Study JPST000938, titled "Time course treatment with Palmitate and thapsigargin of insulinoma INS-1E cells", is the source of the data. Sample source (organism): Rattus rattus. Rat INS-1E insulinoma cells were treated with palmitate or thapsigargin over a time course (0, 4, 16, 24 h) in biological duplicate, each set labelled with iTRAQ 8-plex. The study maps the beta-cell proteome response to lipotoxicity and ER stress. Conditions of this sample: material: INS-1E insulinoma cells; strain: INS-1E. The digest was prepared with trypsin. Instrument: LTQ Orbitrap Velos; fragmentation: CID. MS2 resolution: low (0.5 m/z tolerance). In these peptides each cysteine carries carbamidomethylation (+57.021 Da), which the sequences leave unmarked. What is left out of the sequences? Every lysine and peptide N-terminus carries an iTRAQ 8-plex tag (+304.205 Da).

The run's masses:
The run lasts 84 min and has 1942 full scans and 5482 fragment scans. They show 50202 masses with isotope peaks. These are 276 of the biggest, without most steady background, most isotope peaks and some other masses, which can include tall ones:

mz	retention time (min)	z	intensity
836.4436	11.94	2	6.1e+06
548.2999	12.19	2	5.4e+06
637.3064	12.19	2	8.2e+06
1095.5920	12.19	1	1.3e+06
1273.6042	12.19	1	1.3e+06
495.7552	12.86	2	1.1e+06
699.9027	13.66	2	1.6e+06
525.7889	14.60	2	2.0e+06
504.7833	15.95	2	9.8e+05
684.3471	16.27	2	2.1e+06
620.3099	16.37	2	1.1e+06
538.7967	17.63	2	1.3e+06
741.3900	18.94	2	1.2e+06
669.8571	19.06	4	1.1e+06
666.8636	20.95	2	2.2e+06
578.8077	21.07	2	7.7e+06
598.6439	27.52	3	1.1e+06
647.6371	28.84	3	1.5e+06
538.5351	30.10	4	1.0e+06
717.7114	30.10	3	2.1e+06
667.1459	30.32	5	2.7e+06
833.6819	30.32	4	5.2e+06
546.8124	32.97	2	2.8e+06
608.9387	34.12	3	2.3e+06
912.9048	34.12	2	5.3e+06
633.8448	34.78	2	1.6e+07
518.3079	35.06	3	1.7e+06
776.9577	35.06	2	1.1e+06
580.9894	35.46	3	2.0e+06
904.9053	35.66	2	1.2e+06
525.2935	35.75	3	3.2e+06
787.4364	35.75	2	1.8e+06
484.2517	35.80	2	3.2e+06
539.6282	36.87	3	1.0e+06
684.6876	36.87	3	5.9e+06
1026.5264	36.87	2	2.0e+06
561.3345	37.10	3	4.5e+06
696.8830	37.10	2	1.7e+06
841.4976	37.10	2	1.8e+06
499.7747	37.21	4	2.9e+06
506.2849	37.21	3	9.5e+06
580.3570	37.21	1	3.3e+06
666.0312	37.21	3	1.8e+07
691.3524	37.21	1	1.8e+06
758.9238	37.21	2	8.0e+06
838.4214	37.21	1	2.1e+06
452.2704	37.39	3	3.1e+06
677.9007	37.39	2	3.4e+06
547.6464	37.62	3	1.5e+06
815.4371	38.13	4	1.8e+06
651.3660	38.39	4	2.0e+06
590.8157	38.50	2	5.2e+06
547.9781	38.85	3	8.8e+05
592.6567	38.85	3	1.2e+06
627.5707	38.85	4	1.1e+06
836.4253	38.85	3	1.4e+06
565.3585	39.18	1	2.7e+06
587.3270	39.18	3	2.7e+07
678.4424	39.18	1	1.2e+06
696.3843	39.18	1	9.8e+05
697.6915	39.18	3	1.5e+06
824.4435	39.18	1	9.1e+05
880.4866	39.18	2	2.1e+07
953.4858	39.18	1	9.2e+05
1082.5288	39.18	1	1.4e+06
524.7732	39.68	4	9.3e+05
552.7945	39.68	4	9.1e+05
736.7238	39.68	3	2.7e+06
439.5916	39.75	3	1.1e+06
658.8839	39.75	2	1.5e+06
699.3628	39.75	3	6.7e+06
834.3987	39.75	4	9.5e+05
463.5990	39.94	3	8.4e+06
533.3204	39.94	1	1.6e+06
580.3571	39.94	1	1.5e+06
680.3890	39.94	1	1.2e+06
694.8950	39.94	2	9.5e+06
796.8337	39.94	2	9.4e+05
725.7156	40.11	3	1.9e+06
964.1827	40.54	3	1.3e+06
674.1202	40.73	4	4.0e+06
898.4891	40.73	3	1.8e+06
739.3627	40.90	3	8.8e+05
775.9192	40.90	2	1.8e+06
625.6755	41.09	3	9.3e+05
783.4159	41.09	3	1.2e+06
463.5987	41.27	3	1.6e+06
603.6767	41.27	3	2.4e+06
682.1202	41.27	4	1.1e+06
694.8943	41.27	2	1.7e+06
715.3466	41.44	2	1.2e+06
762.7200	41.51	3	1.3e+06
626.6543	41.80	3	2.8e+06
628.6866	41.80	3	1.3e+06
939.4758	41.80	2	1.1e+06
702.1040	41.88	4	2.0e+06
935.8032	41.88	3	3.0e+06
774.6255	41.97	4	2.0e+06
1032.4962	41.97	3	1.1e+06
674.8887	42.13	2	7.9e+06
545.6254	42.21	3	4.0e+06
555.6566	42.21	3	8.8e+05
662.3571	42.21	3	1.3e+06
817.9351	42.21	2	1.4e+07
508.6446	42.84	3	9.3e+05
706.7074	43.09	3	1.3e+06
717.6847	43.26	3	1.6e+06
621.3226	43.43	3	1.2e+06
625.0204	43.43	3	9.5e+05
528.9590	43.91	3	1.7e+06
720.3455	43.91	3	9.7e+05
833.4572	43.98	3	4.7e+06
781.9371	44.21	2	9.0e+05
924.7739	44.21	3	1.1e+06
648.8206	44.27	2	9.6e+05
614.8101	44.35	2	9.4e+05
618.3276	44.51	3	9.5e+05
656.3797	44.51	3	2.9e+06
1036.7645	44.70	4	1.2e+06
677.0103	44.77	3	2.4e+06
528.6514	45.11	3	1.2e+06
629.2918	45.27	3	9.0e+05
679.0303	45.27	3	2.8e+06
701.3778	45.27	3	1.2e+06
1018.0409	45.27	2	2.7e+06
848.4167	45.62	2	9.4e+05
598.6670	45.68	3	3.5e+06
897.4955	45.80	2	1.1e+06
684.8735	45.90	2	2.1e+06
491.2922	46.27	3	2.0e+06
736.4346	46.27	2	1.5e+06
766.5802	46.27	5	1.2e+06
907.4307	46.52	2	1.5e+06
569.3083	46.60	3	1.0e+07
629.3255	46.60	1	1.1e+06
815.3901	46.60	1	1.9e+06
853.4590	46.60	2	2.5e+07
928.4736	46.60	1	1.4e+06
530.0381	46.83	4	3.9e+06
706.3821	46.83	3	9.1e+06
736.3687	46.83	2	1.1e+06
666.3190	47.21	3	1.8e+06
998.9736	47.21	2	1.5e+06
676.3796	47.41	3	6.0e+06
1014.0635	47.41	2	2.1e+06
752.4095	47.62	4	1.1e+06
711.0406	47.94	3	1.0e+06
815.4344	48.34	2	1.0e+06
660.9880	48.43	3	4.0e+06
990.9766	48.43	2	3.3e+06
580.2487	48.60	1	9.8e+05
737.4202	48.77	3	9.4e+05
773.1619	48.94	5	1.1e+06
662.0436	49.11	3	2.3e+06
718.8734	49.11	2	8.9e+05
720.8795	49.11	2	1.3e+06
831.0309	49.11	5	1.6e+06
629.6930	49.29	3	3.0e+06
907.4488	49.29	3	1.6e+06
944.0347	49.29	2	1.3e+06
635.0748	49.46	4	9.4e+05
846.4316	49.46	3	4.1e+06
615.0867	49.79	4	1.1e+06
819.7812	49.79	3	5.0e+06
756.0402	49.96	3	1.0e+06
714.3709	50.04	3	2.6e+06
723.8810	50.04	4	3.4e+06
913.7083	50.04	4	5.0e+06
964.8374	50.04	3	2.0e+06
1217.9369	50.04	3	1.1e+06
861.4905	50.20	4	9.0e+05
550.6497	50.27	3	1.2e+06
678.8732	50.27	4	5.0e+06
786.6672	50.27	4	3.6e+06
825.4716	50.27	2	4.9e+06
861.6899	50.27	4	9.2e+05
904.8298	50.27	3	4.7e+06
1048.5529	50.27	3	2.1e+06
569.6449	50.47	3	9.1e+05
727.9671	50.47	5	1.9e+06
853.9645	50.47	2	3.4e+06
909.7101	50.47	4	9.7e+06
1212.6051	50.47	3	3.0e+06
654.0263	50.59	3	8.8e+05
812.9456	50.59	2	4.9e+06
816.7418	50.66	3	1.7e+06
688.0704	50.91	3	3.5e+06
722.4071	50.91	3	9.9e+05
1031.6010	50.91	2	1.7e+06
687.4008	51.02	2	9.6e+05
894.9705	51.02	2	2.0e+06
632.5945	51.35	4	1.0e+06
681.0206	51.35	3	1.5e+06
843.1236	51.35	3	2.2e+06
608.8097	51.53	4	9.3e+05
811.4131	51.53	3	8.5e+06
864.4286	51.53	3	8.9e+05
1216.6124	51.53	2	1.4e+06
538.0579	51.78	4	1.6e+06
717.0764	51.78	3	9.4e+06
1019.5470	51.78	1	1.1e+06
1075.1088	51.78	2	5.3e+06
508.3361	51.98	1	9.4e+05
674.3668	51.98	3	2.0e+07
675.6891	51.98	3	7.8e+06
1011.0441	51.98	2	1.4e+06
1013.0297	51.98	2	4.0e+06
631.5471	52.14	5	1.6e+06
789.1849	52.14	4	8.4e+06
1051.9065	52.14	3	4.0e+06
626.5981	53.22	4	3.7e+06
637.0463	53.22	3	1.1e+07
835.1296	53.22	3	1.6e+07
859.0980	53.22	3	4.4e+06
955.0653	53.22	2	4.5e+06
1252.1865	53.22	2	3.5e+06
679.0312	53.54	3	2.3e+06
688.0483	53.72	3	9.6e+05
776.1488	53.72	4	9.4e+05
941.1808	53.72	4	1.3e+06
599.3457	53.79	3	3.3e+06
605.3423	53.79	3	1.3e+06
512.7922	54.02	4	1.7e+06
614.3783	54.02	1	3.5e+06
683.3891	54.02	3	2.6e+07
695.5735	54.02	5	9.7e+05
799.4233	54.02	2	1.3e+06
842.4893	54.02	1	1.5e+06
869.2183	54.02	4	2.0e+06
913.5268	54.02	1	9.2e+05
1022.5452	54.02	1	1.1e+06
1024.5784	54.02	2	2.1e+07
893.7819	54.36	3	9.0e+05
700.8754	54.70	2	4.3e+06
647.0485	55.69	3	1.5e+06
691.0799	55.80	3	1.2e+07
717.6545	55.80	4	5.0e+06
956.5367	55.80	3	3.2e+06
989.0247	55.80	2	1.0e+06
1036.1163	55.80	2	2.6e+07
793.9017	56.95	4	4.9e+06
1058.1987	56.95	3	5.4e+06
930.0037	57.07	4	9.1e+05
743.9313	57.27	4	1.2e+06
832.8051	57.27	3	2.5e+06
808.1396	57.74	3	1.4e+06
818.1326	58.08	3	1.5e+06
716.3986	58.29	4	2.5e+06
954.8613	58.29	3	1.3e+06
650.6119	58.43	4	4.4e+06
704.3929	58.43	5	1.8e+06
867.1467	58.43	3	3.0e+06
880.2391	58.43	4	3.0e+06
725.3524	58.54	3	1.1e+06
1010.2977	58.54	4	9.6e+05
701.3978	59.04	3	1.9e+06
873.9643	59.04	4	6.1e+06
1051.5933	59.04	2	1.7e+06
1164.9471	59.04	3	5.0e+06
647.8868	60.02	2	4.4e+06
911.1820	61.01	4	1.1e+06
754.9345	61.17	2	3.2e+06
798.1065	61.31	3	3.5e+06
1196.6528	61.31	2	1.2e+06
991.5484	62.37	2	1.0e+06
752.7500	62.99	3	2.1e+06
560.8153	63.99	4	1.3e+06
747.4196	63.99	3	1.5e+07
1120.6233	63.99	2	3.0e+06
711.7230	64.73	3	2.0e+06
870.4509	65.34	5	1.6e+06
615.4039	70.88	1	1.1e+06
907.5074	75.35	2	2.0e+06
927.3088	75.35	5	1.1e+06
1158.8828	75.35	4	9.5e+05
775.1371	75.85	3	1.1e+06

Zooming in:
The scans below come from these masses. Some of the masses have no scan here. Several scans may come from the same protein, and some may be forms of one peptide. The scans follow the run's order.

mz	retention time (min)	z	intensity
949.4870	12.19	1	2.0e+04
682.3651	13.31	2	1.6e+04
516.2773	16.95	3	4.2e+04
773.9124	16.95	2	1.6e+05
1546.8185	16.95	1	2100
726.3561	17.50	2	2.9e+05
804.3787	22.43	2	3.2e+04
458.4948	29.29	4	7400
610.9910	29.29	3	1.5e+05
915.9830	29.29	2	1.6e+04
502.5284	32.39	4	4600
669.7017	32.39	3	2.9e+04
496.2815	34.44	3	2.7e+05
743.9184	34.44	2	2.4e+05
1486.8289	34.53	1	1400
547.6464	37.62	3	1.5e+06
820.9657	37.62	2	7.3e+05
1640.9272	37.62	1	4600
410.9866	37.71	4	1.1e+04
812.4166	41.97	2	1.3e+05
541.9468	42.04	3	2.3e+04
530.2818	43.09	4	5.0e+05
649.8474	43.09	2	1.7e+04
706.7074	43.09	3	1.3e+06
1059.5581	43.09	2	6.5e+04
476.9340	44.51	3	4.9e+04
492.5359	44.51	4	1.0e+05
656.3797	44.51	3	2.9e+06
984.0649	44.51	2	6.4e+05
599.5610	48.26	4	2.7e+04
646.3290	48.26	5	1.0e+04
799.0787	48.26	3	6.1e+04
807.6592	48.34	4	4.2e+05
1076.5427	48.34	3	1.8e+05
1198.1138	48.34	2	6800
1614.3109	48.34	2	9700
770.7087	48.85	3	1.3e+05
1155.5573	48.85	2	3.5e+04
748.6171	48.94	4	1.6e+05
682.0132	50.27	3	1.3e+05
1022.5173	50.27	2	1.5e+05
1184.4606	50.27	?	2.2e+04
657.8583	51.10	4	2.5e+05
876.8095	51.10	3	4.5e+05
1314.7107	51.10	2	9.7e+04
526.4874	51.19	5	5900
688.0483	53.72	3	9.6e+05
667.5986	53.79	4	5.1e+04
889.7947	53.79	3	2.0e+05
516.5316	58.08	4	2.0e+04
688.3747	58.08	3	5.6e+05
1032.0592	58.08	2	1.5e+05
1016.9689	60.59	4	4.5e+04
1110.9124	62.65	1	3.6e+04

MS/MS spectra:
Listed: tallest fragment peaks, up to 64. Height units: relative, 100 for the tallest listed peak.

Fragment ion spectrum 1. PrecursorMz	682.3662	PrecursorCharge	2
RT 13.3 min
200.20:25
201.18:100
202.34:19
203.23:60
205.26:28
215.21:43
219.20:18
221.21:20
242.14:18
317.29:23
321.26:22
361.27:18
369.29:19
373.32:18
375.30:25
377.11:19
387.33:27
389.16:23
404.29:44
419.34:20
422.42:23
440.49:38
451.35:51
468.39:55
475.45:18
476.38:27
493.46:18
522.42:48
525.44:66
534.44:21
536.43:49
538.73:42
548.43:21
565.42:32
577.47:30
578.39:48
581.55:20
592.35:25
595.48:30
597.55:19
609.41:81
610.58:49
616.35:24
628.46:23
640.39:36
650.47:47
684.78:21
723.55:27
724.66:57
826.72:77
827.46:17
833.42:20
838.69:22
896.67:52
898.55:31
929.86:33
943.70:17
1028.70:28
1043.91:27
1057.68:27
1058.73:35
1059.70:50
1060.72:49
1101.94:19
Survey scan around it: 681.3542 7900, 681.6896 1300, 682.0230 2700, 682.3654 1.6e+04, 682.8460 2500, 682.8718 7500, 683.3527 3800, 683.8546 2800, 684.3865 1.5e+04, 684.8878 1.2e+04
Identified fragments: 826.72 -> b5; 525.44 -> b2; 724.66 -> y4; 468.39 -> b1; 896.67 -> y6; 451.35 -> y1; 538.73 -> y2; 440.49 -> a1; 640.39 -> b3
Top hit: YGDADSK
Reliability: high, 95%
Other contenders: none close
From: Histone-lysine N-methyltransferase 2B (Kmt2b, A0A0G2K1E3, Rattus norvegicus)

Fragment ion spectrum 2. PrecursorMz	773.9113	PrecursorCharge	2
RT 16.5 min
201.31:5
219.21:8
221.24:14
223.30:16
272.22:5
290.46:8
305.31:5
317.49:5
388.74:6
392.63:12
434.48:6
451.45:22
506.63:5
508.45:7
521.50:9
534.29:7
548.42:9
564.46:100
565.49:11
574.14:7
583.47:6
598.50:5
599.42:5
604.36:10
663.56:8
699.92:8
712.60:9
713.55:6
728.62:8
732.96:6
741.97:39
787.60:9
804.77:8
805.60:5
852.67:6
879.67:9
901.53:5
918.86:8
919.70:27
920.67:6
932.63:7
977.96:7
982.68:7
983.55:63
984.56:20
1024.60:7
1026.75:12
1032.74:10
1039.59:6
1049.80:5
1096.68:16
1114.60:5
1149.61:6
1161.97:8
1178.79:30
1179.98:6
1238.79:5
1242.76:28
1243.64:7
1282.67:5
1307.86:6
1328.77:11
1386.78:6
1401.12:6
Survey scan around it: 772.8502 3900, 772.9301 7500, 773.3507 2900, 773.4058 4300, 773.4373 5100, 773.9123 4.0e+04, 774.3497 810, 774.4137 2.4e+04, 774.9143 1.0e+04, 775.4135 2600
Identified fragments: 564.46 -> y2; 983.55 -> b6; 451.45 -> y1; 984.56 -> b6 isotope; 1096.68 -> b7; 1026.75 -> y6; 565.49 -> y2 isotope; 521.50 -> b2; 879.67 -> y5; 434.48 -> y1-17
Top hit: SEM[+15.9949]EADIK
Reliability: high, 95%
Other contenders: none close
From: Protein associated with LIN7 2, MAGUK p55 family member (Pals2, B5DFE0, Rattus norvegicus)

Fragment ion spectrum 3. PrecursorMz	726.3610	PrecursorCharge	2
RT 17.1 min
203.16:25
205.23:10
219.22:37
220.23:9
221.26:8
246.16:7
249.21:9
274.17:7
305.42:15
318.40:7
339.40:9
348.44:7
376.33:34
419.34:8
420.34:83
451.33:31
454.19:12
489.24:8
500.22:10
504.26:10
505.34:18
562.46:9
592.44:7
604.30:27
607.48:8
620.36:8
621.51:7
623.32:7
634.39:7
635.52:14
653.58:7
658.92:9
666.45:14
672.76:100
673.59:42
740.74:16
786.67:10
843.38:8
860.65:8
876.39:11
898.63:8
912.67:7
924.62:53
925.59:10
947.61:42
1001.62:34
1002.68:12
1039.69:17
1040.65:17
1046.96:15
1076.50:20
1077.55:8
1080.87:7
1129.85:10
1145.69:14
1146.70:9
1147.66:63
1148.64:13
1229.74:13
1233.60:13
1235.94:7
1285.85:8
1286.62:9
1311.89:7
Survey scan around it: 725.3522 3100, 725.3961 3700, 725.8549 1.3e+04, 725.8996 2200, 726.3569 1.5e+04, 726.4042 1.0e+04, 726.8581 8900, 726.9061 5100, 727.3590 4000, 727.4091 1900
Identified fragments: 947.61 -> y8 or b6; 376.33 -> b1; 1076.50 -> y9; 505.34 -> y4 or b2; 1077.55 -> y9 isotope; 843.38 -> y7-17; 634.39 -> y5; 348.44 -> a1; 592.44 -> b3
Top hit: AESPEEVACR
Reliability: high, 90%
Other contenders: none close
From: E3 ubiquitin-protein ligase HUWE1 (Huwe1, P51593, Rattus norvegicus)

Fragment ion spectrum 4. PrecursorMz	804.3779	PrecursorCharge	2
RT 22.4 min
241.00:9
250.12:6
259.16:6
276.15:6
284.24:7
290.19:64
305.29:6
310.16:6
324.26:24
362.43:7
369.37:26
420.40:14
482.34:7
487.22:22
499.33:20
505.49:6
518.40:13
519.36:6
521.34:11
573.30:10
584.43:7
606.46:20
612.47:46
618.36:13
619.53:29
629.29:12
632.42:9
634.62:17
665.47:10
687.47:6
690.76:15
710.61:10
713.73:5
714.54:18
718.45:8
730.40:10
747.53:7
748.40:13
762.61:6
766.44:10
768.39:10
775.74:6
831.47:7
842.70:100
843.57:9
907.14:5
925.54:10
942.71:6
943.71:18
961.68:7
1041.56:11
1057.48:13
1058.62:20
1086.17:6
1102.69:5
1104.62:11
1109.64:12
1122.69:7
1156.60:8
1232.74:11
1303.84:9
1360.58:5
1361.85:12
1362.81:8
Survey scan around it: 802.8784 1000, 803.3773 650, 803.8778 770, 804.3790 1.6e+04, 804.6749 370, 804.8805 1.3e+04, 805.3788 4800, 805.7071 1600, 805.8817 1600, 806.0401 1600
Identified fragments: 842.70 -> b5; 612.47 -> b3; 499.33 -> b2; 943.71 -> b6; 748.40 -> y6-18; 1361.85 -> b9; 1109.64 -> y9; 1232.74 -> b8; 766.44 -> y6; 925.54 -> b6-18; 665.47 -> y5; 843.57 -> b5 isotope; 1362.81 -> b9 isotope; 584.43 -> a3; 362.43 -> b1; 505.49 -> y4; 713.73 -> b4
Top hit: GHLTETCEEVE
Reliability: very high, 99%
Other contenders: none close
From: Testis development-related protein (Tdrp, Q498E2, Rattus norvegicus)

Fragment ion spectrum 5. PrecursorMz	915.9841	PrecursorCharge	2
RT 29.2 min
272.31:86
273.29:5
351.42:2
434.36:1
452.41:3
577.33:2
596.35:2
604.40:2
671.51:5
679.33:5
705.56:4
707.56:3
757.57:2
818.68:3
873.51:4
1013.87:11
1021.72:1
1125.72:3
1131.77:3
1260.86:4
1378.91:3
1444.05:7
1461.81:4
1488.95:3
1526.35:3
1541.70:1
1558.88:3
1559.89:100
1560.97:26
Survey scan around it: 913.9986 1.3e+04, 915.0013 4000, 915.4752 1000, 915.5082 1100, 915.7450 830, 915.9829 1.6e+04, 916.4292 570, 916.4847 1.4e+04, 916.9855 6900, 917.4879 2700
Identified fragments: 1559.89 -> b11; 272.31 -> y2; 1560.97 -> b11 isotope; 1013.87 -> y9; 1260.86 -> b8; 818.68 -> b4; 1131.77 -> b7; 434.36 -> b1
Top hit: ELRDQNAEALDPR
Reliability: high, 90%
Other contenders: none close
From: Ankyrin repeat domain 13a (Ankrd13a, A0A8I5ZL63, Rattus norvegicus)

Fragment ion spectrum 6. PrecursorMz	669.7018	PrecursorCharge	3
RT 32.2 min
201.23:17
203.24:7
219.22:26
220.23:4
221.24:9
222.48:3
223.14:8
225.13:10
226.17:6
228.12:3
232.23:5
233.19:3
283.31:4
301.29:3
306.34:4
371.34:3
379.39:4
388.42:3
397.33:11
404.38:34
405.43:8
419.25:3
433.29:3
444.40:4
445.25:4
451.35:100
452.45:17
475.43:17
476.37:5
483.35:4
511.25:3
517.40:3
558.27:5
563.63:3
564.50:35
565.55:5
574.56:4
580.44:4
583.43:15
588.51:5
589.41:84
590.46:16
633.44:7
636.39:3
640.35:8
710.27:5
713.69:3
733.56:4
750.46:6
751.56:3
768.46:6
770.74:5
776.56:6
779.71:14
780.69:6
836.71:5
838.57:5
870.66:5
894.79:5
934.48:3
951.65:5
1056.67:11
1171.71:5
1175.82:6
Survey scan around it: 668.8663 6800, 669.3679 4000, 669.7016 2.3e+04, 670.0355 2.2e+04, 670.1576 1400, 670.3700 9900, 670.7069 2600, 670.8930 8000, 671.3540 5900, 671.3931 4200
Identified fragments: 451.35 -> y1; 589.41 -> b3; 564.50 -> y2; 404.38 -> b1; 475.43 -> b2; 452.45 -> y1 isotope; 590.46 -> b3 isotope; 779.71 -> y4; 1056.67 -> b8; 405.43 -> b1 isotope; 780.69 -> y4 isotope; 565.55 -> y2 isotope; 1171.71 -> b9; 870.66 -> b6; 951.65 -> y6; 836.71 -> y5
Top hit: VANPPSDADGQSLK
Reliability: very high, 99%
Other contenders: none close
From: MAX gene-associated protein (Mga, A0A8I6AGZ4, Rattus norvegicus)

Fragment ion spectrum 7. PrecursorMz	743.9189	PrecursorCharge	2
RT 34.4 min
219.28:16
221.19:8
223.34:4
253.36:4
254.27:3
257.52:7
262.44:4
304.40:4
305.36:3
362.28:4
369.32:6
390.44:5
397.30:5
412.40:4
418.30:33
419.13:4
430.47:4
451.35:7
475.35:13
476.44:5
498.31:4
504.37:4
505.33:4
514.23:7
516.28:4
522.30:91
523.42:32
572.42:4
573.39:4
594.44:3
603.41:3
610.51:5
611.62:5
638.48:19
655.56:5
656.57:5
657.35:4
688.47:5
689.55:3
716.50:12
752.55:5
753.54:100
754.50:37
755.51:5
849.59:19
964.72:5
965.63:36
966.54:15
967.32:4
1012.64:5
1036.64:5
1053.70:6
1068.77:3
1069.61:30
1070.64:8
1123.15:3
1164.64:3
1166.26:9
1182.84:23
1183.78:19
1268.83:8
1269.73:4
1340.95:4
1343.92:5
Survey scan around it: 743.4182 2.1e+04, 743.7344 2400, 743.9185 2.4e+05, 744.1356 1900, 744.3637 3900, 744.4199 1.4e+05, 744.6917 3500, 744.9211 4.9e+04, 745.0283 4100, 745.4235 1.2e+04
Identified fragments: 753.54 -> b4; 522.30 -> y2; 754.50 -> b4 isotope; 965.63 -> b6; 418.30 -> b1; 523.42 -> y2 isotope; 1069.61 -> y7; 849.59 -> y5; 638.48 -> b3; 966.54 -> b6 isotope; 475.35 -> b2; 716.50 -> y4-18; 1070.64 -> y7 isotope; 451.35 -> y1; 476.44 -> b2 isotope; 610.51 -> a3; 390.44 -> a1; 1036.64 -> b7; 1012.64 -> y6; 505.33 -> y2-17; 504.37 -> y2-18; 419.13 -> b1 isotope
Top hit: LGYDPDAK
Reliability: very high, 99%
Other contenders: none close
From: WD repeat domain 46 (Wdr46, A0A8J8XQ12, Rattus norvegicus)

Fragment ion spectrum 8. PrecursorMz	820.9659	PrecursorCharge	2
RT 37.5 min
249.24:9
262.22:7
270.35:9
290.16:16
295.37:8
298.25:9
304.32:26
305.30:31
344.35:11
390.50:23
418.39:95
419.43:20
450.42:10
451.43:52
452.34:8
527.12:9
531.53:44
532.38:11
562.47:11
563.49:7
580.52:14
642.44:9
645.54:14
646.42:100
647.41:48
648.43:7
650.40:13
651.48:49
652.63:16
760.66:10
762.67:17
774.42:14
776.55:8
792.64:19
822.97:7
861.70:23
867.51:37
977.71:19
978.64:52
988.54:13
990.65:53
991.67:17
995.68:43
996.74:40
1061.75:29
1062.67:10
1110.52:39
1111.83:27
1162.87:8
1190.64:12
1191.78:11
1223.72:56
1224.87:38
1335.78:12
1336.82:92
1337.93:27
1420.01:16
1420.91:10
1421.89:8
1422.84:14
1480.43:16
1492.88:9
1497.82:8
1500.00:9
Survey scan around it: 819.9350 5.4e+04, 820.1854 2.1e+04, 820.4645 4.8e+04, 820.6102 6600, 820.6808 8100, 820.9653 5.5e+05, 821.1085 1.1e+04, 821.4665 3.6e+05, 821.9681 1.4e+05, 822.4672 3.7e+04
Identified fragments: 646.42 -> b3; 418.39 -> b1; 1223.72 -> y8; 990.65 -> b6; 451.43 -> y1; 651.48 -> y3; 647.41 -> b3 isotope; 531.53 -> b2; 995.68 -> y6; 1110.52 -> y7; 1224.87 -> y8 isotope; 867.51 -> y5; 1061.75 -> b7; 861.70 -> b5; 390.50 -> a1; 419.43 -> b1 isotope; 977.71 -> y6-18; 991.67 -> b6 isotope; 652.63 -> y3 isotope; 580.52 -> y2; 774.42 -> b4; 1190.64 -> b8; 562.47 -> y2-18; 1191.78 -> b8 isotope; 532.38 -> b2 isotope; 1062.67 -> b7 isotope; 452.34 -> y1 isotope; 1162.87 -> a8
Top hit: ILDQSEAEK
Reliability: very high, 99%
Other contenders: none close
From: Major vault protein (Mvp, Q62667, Rattus norvegicus)

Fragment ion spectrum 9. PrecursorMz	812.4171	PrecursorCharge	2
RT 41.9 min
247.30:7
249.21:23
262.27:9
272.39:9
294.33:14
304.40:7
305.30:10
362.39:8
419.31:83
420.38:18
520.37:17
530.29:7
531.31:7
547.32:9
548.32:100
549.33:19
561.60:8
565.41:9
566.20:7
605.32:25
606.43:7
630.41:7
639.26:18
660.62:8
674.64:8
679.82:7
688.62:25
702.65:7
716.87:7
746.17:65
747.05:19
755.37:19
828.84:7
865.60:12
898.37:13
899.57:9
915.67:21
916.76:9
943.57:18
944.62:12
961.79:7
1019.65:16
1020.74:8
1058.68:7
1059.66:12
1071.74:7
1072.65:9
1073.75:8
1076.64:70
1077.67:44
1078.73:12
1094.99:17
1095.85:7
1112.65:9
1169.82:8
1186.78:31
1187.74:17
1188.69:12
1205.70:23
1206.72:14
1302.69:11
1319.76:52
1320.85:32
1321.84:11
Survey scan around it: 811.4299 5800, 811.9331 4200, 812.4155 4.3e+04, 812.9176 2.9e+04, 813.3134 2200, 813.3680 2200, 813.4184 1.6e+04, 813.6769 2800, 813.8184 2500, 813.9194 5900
Identified fragments: 548.32 -> b2; 419.31 -> b1; 1076.64 -> y10; 746.17 -> b11^2+; 1077.67 -> y10 isotope; 605.32 -> b3; 688.62 -> b10^2+; 249.21 -> y2; 1205.70 -> y11; 915.67 -> b6; 549.33 -> b2 isotope; 420.38 -> b1 isotope; 520.37 -> a2; 1019.65 -> y9; 1206.72 -> y11 isotope; 1059.66 -> y10-17; 865.60 -> y7; 1112.65 -> b8-17; 916.76 -> b6 isotope; 565.41 -> b8^2+; 1020.74 -> y9 isotope; 530.29 -> b2-18; 606.43 -> b3 isotope; 702.65 -> b4; 1058.68 -> y10-18
Top hit: NEGPGRLTFVDD
Reliability: very high, 99%
Other contenders: none close
From: DnaJ homolog subfamily C member 25 (Dnajc25, Q5BJW9, Rattus norvegicus)

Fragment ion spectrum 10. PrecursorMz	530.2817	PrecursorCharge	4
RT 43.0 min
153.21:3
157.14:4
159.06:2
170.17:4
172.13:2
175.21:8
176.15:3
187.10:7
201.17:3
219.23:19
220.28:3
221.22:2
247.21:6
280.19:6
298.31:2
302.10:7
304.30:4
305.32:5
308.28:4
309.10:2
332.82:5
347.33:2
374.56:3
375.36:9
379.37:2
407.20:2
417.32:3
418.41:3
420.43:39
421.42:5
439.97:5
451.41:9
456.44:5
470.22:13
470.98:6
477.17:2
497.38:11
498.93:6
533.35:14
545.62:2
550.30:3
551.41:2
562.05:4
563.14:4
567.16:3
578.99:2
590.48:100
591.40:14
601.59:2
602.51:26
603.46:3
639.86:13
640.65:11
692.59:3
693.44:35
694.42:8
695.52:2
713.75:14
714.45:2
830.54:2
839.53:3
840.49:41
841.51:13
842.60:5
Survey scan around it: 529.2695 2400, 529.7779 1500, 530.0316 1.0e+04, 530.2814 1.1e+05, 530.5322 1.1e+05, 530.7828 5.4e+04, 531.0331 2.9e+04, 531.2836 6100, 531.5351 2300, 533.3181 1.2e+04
Identified fragments: 590.48 -> y8^2+; 840.49 -> b4; 420.43 -> b1; 693.44 -> b3; 713.75 -> y10^2+; 533.35 -> b2; 841.51 -> b4 isotope; 639.86 -> y9^2+; 497.38 -> y6^2+; 375.36 -> y7^3+; 175.21 -> y1; 694.42 -> b3 isotope; 498.93 -> b6^2+; 421.42 -> b1 isotope; 562.05 -> y7^2+; 157.14 -> y1-18
Top hit: DLCFVGEDVDGKR
Reliability: very high, 99%
Other contenders: none close
From: CTP synthase 2 (Ctps2, Q5U2N0, Rattus norvegicus)

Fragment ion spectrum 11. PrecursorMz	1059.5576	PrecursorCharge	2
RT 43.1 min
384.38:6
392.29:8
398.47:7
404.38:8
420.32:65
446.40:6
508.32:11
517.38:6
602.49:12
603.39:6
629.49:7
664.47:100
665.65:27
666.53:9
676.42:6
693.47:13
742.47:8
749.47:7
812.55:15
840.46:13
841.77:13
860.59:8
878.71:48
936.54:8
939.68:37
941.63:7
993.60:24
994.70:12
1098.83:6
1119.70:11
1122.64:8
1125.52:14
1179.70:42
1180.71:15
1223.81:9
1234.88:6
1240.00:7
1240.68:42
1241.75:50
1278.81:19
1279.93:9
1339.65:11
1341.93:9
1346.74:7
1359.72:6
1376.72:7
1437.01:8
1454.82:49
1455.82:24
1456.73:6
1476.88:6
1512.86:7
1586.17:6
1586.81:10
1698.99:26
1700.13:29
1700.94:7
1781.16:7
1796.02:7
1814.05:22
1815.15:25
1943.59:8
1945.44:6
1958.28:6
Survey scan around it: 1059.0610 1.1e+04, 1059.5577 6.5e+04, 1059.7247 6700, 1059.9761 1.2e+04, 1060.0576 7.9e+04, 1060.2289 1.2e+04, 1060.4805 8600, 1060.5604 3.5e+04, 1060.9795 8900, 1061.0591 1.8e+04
The same neutral mass as scan 10, at another charge and at about the same time. Recurring here: scan 10's b1, b3 and b4.
Identified fragments: 664.47 -> y3; 420.32 -> b1; 1454.82 -> b10; 878.71 -> y5; 1240.68 -> b8; 1179.70 -> y8; 939.68 -> b5; 1700.13 -> y12 isotope; 665.65 -> y3 isotope; 1698.99 -> y12; 993.60 -> y6; 1455.82 -> b10 isotope; 1278.81 -> y9; 812.55 -> a4; 1180.71 -> y8 isotope; 1125.52 -> b7; 693.47 -> b3; 840.46 -> b4; 994.70 -> y6 isotope; 1339.65 -> b9; 1279.93 -> y9 isotope; 1122.64 -> y7; 860.59 -> y5-18; 392.29 -> a1; 676.42 -> b3-17
Top hit: DLCFVGEDVDGKR
Reliability: very high, 99%
Other contenders: none close
From: CTP synthase 2 (Ctps2, Q5U2N0, Rattus norvegicus)

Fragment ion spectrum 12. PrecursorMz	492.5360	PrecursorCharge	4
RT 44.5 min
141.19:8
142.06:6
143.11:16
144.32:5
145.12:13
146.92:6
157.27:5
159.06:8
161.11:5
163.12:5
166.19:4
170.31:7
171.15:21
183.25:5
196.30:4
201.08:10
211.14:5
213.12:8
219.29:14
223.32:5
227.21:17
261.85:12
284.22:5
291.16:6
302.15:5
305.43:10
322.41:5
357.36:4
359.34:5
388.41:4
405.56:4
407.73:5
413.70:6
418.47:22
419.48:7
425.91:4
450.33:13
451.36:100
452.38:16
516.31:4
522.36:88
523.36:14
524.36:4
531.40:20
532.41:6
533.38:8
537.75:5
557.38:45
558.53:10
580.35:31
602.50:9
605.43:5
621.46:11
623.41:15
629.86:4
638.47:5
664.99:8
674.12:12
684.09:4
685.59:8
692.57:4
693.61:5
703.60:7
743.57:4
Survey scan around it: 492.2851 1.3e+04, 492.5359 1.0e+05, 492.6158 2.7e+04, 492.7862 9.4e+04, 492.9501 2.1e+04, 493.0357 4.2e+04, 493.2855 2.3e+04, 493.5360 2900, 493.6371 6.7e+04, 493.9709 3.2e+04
Identified fragments: 451.36 -> y1; 522.36 -> y2; 418.47 -> b1; 531.40 -> b2; 452.38 -> y1 isotope; 523.36 -> y2 isotope; 261.85 -> y2^2+; 674.12 -> b10^2+; 621.46 -> y3; 602.50 -> b3; 703.60 -> b4; 419.48 -> b1 isotope; 532.41 -> b2 isotope; 692.57 -> y4
Top hit: LLATEQEDAAVAK
Reliability: very high, 99%
Other contenders: none close
From: Ribosome-binding protein 1 (Rrbp1, F1M853, Rattus norvegicus)

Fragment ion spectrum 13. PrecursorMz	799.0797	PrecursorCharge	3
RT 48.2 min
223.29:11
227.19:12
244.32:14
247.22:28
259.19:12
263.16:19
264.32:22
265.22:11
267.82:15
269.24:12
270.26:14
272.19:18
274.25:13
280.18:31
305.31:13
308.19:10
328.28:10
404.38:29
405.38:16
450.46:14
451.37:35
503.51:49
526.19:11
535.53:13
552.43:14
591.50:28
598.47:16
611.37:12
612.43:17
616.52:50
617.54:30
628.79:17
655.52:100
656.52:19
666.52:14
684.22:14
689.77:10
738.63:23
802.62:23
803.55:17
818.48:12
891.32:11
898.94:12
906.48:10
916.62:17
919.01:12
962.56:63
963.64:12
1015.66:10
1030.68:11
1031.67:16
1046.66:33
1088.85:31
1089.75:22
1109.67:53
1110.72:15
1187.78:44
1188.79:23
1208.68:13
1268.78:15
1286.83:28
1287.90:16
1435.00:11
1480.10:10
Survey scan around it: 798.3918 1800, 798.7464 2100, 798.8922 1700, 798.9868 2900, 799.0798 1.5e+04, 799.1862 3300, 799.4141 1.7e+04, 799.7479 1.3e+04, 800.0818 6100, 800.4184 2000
Identified fragments: 655.52 -> y3; 962.56 -> y5; 1109.67 -> y6; 616.52 -> b3; 503.51 -> b2; 1187.78 -> b9; 451.37 -> y1; 1088.85 -> b8; 404.38 -> b1; 1286.83 -> b10; 1188.79 -> b9 isotope; 802.62 -> y4; 1089.75 -> b8 isotope; 656.52 -> y3 isotope; 916.62 -> b6; 1031.67 -> b7; 1287.90 -> b10 isotope; 598.47 -> y2; 1268.78 -> b10-18; 1110.72 -> y6 isotope; 1208.68 -> y7; 963.64 -> y5 isotope
Top hit: VVIGDQDGVVM[+15.9949]CFGM[+15.9949]K
Reliability: very high, 99%
Other contenders: none close
From: Bardet-Biedl syndrome 7 protein homolog (Bbs7, Q66H90, Rattus norvegicus)

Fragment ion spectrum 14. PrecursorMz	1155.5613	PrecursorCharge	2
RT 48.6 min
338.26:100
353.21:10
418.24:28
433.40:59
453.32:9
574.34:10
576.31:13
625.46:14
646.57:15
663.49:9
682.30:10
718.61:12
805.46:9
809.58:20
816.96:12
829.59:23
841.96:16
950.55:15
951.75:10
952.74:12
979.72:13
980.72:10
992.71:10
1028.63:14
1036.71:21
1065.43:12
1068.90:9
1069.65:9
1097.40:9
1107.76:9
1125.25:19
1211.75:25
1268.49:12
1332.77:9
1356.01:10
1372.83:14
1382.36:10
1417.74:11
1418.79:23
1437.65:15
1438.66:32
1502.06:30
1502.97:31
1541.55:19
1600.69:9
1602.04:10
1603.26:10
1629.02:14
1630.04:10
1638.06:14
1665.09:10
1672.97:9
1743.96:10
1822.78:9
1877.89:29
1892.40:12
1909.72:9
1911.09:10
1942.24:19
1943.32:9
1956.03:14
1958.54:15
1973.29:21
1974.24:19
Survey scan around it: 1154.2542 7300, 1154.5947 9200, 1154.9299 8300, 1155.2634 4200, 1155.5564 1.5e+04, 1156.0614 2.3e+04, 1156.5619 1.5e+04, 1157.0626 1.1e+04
Identified fragments: 338.26 -> y2; 433.40 -> b1; 1502.97 -> y14 isotope; 1502.06 -> y14; 1877.89 -> y18; 829.59 -> y7; 1036.71 -> b8; 809.58 -> b5; 646.57 -> b4; 1629.02 -> b13; 1956.03 -> b17-17; 625.46 -> y5; 1028.63 -> y9; 979.72 -> b7; 980.72 -> b7 isotope; 1665.09 -> y15; 682.30 -> y6; 1630.04 -> b13 isotope; 453.32 -> y3
Top hit: QAAAYGLGVM[+15.9949]AQFGGDDYR
Reliability: very high, 99%
Other contenders: none close
From: Ran-binding protein 6 (Ranbp6, D4A634, Rattus norvegicus)

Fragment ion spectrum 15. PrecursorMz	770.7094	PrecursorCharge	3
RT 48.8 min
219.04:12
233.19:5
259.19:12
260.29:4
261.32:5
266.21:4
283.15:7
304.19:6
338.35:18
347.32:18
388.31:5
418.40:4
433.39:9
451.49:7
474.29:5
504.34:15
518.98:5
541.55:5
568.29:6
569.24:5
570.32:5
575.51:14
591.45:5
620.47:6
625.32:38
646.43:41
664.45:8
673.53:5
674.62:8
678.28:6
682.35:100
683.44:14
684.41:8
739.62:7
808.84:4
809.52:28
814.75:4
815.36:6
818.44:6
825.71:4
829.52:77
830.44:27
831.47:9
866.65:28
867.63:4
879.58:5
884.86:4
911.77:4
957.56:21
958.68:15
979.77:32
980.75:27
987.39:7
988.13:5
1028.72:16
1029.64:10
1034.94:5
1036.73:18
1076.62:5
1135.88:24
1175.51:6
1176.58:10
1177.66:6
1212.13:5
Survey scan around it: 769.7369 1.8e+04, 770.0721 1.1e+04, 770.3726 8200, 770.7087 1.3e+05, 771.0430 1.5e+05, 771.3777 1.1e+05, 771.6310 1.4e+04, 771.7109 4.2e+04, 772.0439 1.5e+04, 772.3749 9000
The same neutral mass as scan 14, in a different charge state and at about the same time. Shared peaks include scan 14's b5, b7, b8, y2, y5, y6, y7 and y9.
Identified fragments: 682.35 -> y6; 829.52 -> y7; 646.43 -> b4; 625.32 -> y5; 979.77 -> b7; 866.65 -> b6; 809.52 -> b5; 830.44 -> y7 isotope; 1135.88 -> b9; 957.56 -> y8; 1036.73 -> b8; 338.35 -> y2; 1028.72 -> y9; 504.34 -> b2; 958.68 -> y8 isotope; 575.51 -> b3; 683.44 -> y6 isotope; 1029.64 -> y9 isotope; 433.39 -> b1; 664.45 -> y6-18; 1175.51 -> y10; 867.63 -> b6 isotope
Top hit: QAAAYGLGVM[+15.9949]AQFGGDDYR
Reliability: very high, 99%
Other contenders: none close
From: Ran-binding protein 6 (Ranbp6, D4A634, Rattus norvegicus)

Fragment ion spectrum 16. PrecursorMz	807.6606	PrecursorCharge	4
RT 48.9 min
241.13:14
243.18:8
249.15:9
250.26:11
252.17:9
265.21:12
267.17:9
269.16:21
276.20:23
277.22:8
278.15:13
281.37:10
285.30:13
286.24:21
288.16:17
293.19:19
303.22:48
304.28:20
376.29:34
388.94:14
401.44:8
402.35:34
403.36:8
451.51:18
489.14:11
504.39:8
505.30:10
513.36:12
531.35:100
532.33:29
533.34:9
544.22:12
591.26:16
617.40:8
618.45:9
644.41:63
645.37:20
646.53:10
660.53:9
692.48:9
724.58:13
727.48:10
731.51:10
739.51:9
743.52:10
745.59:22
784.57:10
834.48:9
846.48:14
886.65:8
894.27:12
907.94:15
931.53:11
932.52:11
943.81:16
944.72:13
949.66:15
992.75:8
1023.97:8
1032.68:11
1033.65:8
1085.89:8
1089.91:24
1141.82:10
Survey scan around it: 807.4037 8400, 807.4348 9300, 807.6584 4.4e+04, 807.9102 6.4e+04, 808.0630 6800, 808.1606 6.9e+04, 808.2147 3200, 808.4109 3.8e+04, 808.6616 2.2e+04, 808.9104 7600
Identified fragments: 531.35 -> y4; 644.41 -> y5; 303.22 -> y2; 402.35 -> y3; 376.29 -> b1; 532.33 -> y4 isotope; 1089.91 -> b13^2+; 745.59 -> y6; 286.24 -> y2-17; 645.37 -> y5 isotope; 943.81 -> b11^2+; 949.66 -> y8; 846.48 -> b5; 513.36 -> y4-18; 931.53 -> y8-18; 731.51 -> b4; 727.48 -> y6-18; 618.45 -> b3; 834.48 -> b9^2+; 403.36 -> y3 isotope
Top hit: AIEIDNKCDFAYETM[+15.9949]GTIEVQR
Reliability: very high, 99%
Other contenders: none close
From: Mitochondrial import receptor subunit TOM70 (Tomm70, Q75Q39, Rattus norvegicus)

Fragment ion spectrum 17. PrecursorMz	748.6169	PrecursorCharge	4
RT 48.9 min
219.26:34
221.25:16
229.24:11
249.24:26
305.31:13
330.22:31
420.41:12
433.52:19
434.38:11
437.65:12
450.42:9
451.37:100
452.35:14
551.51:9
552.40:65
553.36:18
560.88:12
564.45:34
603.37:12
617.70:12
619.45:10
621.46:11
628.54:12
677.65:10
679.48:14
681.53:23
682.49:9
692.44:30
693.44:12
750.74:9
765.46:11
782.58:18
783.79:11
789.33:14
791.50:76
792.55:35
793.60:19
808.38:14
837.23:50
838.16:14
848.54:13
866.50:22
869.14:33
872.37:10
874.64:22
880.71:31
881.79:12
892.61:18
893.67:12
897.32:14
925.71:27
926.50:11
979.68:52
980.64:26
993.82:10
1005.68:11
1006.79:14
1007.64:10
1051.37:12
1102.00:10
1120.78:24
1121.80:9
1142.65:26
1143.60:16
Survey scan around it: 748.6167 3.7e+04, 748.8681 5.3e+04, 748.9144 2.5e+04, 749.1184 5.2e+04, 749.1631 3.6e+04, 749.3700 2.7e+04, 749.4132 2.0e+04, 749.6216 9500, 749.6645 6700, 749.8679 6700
Identified fragments: 451.37 -> y1; 552.40 -> y2; 979.68 -> b5; 869.14 -> y13^2+; 925.71 -> y14^2+; 980.64 -> b5 isotope; 1142.65 -> b6; 681.53 -> y3; 866.50 -> b4; 782.58 -> y4; 553.36 -> y2 isotope; 1143.60 -> b6 isotope; 452.35 -> y1 isotope; 848.54 -> b4-18; 765.46 -> b3; 682.49 -> y3 isotope
Top hit: QW[+31.9898]NTLYLCGTDEYGTATETK
Reliability: moderate, 80%
Other contenders: anything else, very low, 20%
From: Methionine--tRNA ligase, cytoplasmic (Mars1, D3Z941, Rattus norvegicus), if the peptide is right

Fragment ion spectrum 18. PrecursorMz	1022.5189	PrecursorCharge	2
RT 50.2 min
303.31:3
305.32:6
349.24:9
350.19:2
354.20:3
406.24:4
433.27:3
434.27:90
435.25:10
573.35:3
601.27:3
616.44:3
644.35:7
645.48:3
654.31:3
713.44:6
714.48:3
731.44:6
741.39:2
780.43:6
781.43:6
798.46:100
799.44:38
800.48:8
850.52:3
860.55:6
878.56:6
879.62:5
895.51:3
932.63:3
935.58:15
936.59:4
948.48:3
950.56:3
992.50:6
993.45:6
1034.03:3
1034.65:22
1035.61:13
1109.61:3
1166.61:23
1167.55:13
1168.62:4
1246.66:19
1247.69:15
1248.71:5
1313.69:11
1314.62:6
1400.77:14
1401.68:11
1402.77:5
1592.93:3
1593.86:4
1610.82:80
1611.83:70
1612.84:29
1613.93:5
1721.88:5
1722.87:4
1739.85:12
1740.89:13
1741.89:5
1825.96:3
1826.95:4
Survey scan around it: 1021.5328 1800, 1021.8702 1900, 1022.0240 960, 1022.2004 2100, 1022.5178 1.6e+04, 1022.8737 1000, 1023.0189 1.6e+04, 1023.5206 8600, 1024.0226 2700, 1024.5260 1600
Identified fragments: 798.46 -> y8; 434.27 -> b1; 1610.82 -> y16; 1611.83 -> y16 isotope; 799.44 -> y8 isotope; 1166.61 -> y12; 1034.65 -> b7; 1246.66 -> b9; 935.58 -> b6; 1247.69 -> b9 isotope; 1400.77 -> y14; 1035.61 -> b7 isotope; 1167.55 -> y12 isotope; 1401.68 -> y14 isotope; 1313.69 -> y13; 435.25 -> b1 isotope; 349.24 -> y3; 644.35 -> b3; 780.43 -> y8-18; 731.44 -> b4; 1314.62 -> y13 isotope; 878.56 -> b5; 860.55 -> b5-18; 713.44 -> b4-18; 993.45 -> y10-17; 992.50 -> y10-18; 936.59 -> b6 isotope; 1593.86 -> y16-17; 406.24 -> a1; 1109.61 -> y11; 654.31 -> y6; 1592.93 -> y16-18; 645.48 -> b3 isotope; 850.52 -> a5; 895.51 -> y9-18; 616.44 -> a3; 741.39 -> y7; 350.19 -> y3 isotope
Top hit: EPLSFGVPDGSTGFSSR
Reliability: very high, 99%
Other contenders: none close
From: Receptor-binding cancer antigen expressed on SiSo cells (Ebag9, Q5PQP2, Rattus norvegicus)

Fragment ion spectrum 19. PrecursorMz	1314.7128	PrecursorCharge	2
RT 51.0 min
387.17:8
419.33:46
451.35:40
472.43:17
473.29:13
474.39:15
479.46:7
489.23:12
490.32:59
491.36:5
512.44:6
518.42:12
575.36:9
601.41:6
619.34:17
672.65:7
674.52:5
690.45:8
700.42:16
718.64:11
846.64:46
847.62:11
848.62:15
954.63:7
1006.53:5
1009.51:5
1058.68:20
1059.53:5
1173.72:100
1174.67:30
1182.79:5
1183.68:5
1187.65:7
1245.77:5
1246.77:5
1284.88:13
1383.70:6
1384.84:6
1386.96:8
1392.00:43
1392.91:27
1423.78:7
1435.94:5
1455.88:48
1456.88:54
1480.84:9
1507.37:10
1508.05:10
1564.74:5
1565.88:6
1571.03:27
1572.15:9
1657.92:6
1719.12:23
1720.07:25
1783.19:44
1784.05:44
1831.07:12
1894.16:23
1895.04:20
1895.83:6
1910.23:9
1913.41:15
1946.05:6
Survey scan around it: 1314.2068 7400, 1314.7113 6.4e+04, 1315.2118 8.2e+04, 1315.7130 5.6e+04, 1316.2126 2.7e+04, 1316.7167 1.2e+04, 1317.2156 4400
Identified fragments: 1173.72 -> b8; 490.32 -> a2; 1456.88 -> y10 isotope; 1455.88 -> y10; 419.33 -> b1; 846.64 -> b5; 1783.19 -> y13; 1784.05 -> y13 isotope; 451.35 -> y1; 1174.67 -> b8 isotope; 1571.03 -> y11; 1058.68 -> b7; 619.34 -> b3; 700.42 -> b4-18; 518.42 -> b2; 718.64 -> b4 or y4-18; 1572.15 -> y11 isotope; 690.45 -> a4; 601.41 -> b3-18; 1383.70 -> b10; 1245.77 -> y8; 1059.53 -> b7 isotope; 1246.77 -> y8 isotope
Top hit: NVTVQPDDPISFM[+15.9949]QLTAK
Reliability: very high, 99%
Other contenders: none close
From: Coatomer subunit beta (Copb1, P23514, Rattus norvegicus)

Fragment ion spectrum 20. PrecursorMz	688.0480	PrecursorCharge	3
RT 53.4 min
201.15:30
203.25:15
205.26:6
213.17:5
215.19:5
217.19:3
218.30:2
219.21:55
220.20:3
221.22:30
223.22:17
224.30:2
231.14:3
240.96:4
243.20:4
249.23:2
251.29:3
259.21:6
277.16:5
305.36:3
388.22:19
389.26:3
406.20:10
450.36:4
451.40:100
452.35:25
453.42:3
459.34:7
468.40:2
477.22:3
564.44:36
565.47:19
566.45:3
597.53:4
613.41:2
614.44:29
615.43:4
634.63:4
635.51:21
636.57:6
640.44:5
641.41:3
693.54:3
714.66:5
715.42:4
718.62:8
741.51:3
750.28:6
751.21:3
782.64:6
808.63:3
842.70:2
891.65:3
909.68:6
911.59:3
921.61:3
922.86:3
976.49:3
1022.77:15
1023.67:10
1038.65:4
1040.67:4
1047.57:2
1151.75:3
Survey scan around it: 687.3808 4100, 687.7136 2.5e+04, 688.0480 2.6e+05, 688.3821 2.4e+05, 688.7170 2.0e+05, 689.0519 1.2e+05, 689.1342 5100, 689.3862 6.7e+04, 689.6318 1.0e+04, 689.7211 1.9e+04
Identified fragments: 451.40 -> y1; 564.44 -> y2; 635.51 -> y3; 1022.77 -> b6; 1023.67 -> b6 isotope; 636.57 -> y3 isotope; 782.64 -> y4; 909.68 -> b5; 1040.67 -> y6; 808.63 -> b4; 1151.75 -> b7; 693.54 -> b3; 891.65 -> b5-18; 911.59 -> y5
Top hit: FLQDTIEEM[+15.9949]ALK
Reliability: very high, 99%
Other contenders: none close
From: Mitochondrial proton/calcium exchanger protein (Letm1, Q5XIN6, Rattus norvegicus)

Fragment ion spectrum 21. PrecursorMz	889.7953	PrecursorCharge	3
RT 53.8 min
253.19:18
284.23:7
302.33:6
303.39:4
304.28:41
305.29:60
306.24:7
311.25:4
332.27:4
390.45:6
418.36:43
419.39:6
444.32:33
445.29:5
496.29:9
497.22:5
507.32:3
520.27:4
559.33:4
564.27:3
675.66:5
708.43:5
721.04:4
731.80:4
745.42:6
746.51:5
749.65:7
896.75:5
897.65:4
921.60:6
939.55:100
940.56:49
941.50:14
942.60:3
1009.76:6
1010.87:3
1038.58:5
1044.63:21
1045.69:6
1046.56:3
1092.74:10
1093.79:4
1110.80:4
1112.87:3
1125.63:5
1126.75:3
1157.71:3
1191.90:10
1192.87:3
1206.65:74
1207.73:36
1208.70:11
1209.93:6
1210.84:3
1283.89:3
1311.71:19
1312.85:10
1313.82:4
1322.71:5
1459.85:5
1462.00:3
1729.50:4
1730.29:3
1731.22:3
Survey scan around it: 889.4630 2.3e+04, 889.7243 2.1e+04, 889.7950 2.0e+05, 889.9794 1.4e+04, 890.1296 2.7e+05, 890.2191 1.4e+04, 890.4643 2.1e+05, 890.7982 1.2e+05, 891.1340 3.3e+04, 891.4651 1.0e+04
Identified fragments: 939.55 -> y9; 1206.65 -> y12; 940.56 -> y9 isotope; 418.36 -> b1; 1207.73 -> y12 isotope; 444.32 -> y4; 1092.74 -> b7-18; 1191.90 -> b8-18; 749.65 -> b4; 921.60 -> y9-18; 745.42 -> y7; 390.45 -> a1; 1009.76 -> b6; 419.39 -> b1 isotope; 1038.58 -> y10; 445.29 -> y4 isotope; 896.75 -> b5; 1125.63 -> y21^2+; 1093.79 -> b7-18 isotope; 1110.80 -> b7; 897.65 -> b5 isotope; 721.04 -> y14-18^2+; 559.33 -> y5; 1010.87 -> b6 isotope; 1462.00 -> b10; 1192.87 -> b8-18 isotope; 1112.87 -> b18^2+
Top hit: IPAYFITVHDPAVPPGEDPDGR
Reliability: very high, 99%
Other contenders: none close
From: Valine--tRNA ligase (Vars1, Q04462, Rattus norvegicus)

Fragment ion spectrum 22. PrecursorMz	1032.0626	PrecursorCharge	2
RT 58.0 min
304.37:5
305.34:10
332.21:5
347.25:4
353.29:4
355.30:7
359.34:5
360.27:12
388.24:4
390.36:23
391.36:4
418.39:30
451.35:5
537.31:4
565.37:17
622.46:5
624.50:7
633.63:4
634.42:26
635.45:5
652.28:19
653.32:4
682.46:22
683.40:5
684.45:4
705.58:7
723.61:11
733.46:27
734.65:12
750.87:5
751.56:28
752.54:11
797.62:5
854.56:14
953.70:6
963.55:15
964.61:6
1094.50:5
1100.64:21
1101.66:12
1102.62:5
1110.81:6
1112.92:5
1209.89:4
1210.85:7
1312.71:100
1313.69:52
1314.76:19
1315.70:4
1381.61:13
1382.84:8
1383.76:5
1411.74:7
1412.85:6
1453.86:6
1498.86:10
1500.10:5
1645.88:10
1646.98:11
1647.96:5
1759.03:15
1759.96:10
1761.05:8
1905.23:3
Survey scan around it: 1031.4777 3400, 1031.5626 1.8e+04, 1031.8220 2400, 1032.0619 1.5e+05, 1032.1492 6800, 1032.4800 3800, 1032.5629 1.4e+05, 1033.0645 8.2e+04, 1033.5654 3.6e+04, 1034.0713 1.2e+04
Identified fragments: 1312.71 -> y9; 1313.69 -> y9 isotope; 418.39 -> b1; 751.56 -> b4; 733.46 -> b4-18; 634.42 -> b3-18; 390.36 -> a1; 682.46 -> y3; 1100.64 -> y7; 652.28 -> b3; 565.37 -> b2; 963.55 -> b6; 854.56 -> y5; 734.65 -> b4-18 isotope; 1101.66 -> y7 isotope; 752.54 -> b4 isotope; 1646.98 -> y12 isotope; 723.61 -> a4; 1645.88 -> y12; 1498.86 -> y11; 624.50 -> a3; 1411.74 -> y10; 953.70 -> y6; 1412.85 -> y10 isotope; 964.61 -> b6 isotope; 1110.81 -> b7; 797.62 -> y4; 451.35 -> y1; 683.40 -> y3 isotope; 1209.89 -> b8; 653.32 -> b3 isotope; 537.31 -> a2
Top hit: LFSVPDFVGDACK
Reliability: very high, 99%
Other contenders: none close
From: Major vault protein (Mvp, Q62667, Rattus norvegicus)

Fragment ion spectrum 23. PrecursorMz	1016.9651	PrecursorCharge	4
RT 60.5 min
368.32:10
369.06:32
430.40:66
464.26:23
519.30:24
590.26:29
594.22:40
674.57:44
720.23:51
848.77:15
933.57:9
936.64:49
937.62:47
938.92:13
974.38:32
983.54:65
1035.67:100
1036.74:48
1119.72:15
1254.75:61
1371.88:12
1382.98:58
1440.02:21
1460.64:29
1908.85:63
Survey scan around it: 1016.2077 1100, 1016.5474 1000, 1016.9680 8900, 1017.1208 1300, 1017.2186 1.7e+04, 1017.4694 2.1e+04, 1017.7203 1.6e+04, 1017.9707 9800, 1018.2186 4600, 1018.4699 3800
Identified fragments: no assignments
Top hit: unknown

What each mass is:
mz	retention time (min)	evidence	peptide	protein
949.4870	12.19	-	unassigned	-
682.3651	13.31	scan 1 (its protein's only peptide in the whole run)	YGDADSK	Kmt2b (rests on one peptide)
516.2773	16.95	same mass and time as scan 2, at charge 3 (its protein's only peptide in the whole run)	SEM[+15.9949]EADIK	Pals2 (rests on one peptide)
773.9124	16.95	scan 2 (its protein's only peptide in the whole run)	SEM[+15.9949]EADIK	Pals2 (rests on one peptide)
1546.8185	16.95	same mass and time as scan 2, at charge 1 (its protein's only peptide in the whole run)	SEM[+15.9949]EADIK	Pals2 (rests on one peptide)
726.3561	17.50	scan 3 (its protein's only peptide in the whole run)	AESPEEVACR	Huwe1 (rests on one peptide)
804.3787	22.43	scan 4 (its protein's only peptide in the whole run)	GHLTETCEEVE	Tdrp (rests on one peptide)
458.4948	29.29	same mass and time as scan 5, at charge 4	ELRDQNAEALDPR	Ankrd13a
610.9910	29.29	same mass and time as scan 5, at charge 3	ELRDQNAEALDPR	Ankrd13a
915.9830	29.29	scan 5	ELRDQNAEALDPR	Ankrd13a
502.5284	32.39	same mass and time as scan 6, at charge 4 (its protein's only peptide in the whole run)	VANPPSDADGQSLK	Mga (rests on one peptide)
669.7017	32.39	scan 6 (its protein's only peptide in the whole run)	VANPPSDADGQSLK	Mga (rests on one peptide)
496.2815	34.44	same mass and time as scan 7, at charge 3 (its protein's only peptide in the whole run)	LGYDPDAK	Wdr46 (rests on one peptide)
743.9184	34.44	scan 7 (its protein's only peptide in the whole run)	LGYDPDAK	Wdr46 (rests on one peptide)
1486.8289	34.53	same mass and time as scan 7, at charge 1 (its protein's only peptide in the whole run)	LGYDPDAK	Wdr46 (rests on one peptide)
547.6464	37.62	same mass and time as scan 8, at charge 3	ILDQSEAEK	Mvp
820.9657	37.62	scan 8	ILDQSEAEK	Mvp
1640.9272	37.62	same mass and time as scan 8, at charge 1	ILDQSEAEK	Mvp
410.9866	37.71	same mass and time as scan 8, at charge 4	ILDQSEAEK	Mvp
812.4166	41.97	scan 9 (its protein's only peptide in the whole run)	NEGPGRLTFVDD	Dnajc25 (rests on one peptide)
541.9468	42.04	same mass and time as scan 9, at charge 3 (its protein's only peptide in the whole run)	NEGPGRLTFVDD	Dnajc25 (rests on one peptide)
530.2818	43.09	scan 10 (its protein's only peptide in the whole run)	DLCFVGEDVDGKR	Ctps2 (rests on one peptide)
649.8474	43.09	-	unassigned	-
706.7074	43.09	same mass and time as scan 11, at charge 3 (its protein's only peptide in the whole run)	DLCFVGEDVDGKR	Ctps2 (rests on one peptide)
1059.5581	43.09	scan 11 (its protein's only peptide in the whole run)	DLCFVGEDVDGKR	Ctps2 (rests on one peptide)
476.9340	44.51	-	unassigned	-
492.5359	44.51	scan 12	LLATEQEDAAVAK	Rrbp1
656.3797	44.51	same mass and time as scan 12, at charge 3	LLATEQEDAAVAK	Rrbp1
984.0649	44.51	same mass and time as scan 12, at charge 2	LLATEQEDAAVAK	Rrbp1
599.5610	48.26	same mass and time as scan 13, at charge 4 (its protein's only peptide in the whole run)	VVIGDQDGVVM[+15.9949]CFGM[+15.9949]K	Bbs7 (rests on one peptide)
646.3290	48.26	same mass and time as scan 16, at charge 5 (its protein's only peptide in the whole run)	AIEIDNKCDFAYETM[+15.9949]GTIEVQR	Tomm70 (rests on one peptide)
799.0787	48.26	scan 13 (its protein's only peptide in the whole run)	VVIGDQDGVVM[+15.9949]CFGM[+15.9949]K	Bbs7 (rests on one peptide)
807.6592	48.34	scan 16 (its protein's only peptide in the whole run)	AIEIDNKCDFAYETM[+15.9949]GTIEVQR	Tomm70 (rests on one peptide)
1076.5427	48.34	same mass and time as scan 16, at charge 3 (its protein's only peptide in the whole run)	AIEIDNKCDFAYETM[+15.9949]GTIEVQR	Tomm70 (rests on one peptide)
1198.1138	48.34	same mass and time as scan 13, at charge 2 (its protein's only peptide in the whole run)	VVIGDQDGVVM[+15.9949]CFGM[+15.9949]K	Bbs7 (rests on one peptide)
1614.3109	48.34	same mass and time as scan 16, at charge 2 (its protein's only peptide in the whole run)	AIEIDNKCDFAYETM[+15.9949]GTIEVQR	Tomm70 (rests on one peptide)
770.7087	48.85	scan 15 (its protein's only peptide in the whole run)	QAAAYGLGVM[+15.9949]AQFGGDDYR	Ranbp6 (rests on one peptide)
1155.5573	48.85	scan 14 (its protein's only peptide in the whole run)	QAAAYGLGVM[+15.9949]AQFGGDDYR	Ranbp6 (rests on one peptide)
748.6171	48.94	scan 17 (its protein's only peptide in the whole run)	QW[+31.9898]NTLYLCGTDEYGTATETK (uncertain)	Mars1, if the peptide is right (rests on one peptide)
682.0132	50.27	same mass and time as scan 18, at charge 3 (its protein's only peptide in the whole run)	EPLSFGVPDGSTGFSSR	Ebag9 (rests on one peptide)
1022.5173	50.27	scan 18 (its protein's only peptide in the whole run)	EPLSFGVPDGSTGFSSR	Ebag9 (rests on one peptide)
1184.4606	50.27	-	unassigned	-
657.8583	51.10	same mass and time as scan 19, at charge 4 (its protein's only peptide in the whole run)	NVTVQPDDPISFM[+15.9949]QLTAK	Copb1 (rests on one peptide)
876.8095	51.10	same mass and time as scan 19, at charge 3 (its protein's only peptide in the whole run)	NVTVQPDDPISFM[+15.9949]QLTAK	Copb1 (rests on one peptide)
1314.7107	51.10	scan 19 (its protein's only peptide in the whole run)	NVTVQPDDPISFM[+15.9949]QLTAK	Copb1 (rests on one peptide)
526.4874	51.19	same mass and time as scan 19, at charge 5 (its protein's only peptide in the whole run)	NVTVQPDDPISFM[+15.9949]QLTAK	Copb1 (rests on one peptide)
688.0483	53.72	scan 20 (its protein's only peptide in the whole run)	FLQDTIEEM[+15.9949]ALK	Letm1 (rests on one peptide)
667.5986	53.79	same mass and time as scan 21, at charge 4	IPAYFITVHDPAVPPGEDPDGR	Vars1
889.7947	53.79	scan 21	IPAYFITVHDPAVPPGEDPDGR	Vars1
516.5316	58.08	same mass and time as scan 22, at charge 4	LFSVPDFVGDACK	Mvp
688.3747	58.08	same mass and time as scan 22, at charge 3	LFSVPDFVGDACK	Mvp
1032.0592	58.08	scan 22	LFSVPDFVGDACK	Mvp
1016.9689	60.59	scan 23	unassigned	-
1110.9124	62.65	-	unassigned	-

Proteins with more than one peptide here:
- Scans 8 and 22: 2 peptides of Major vault protein (Mvp, Q62667, Rattus norvegicus). These scans cover residues 561-573 and 693-701 of its 861 residues.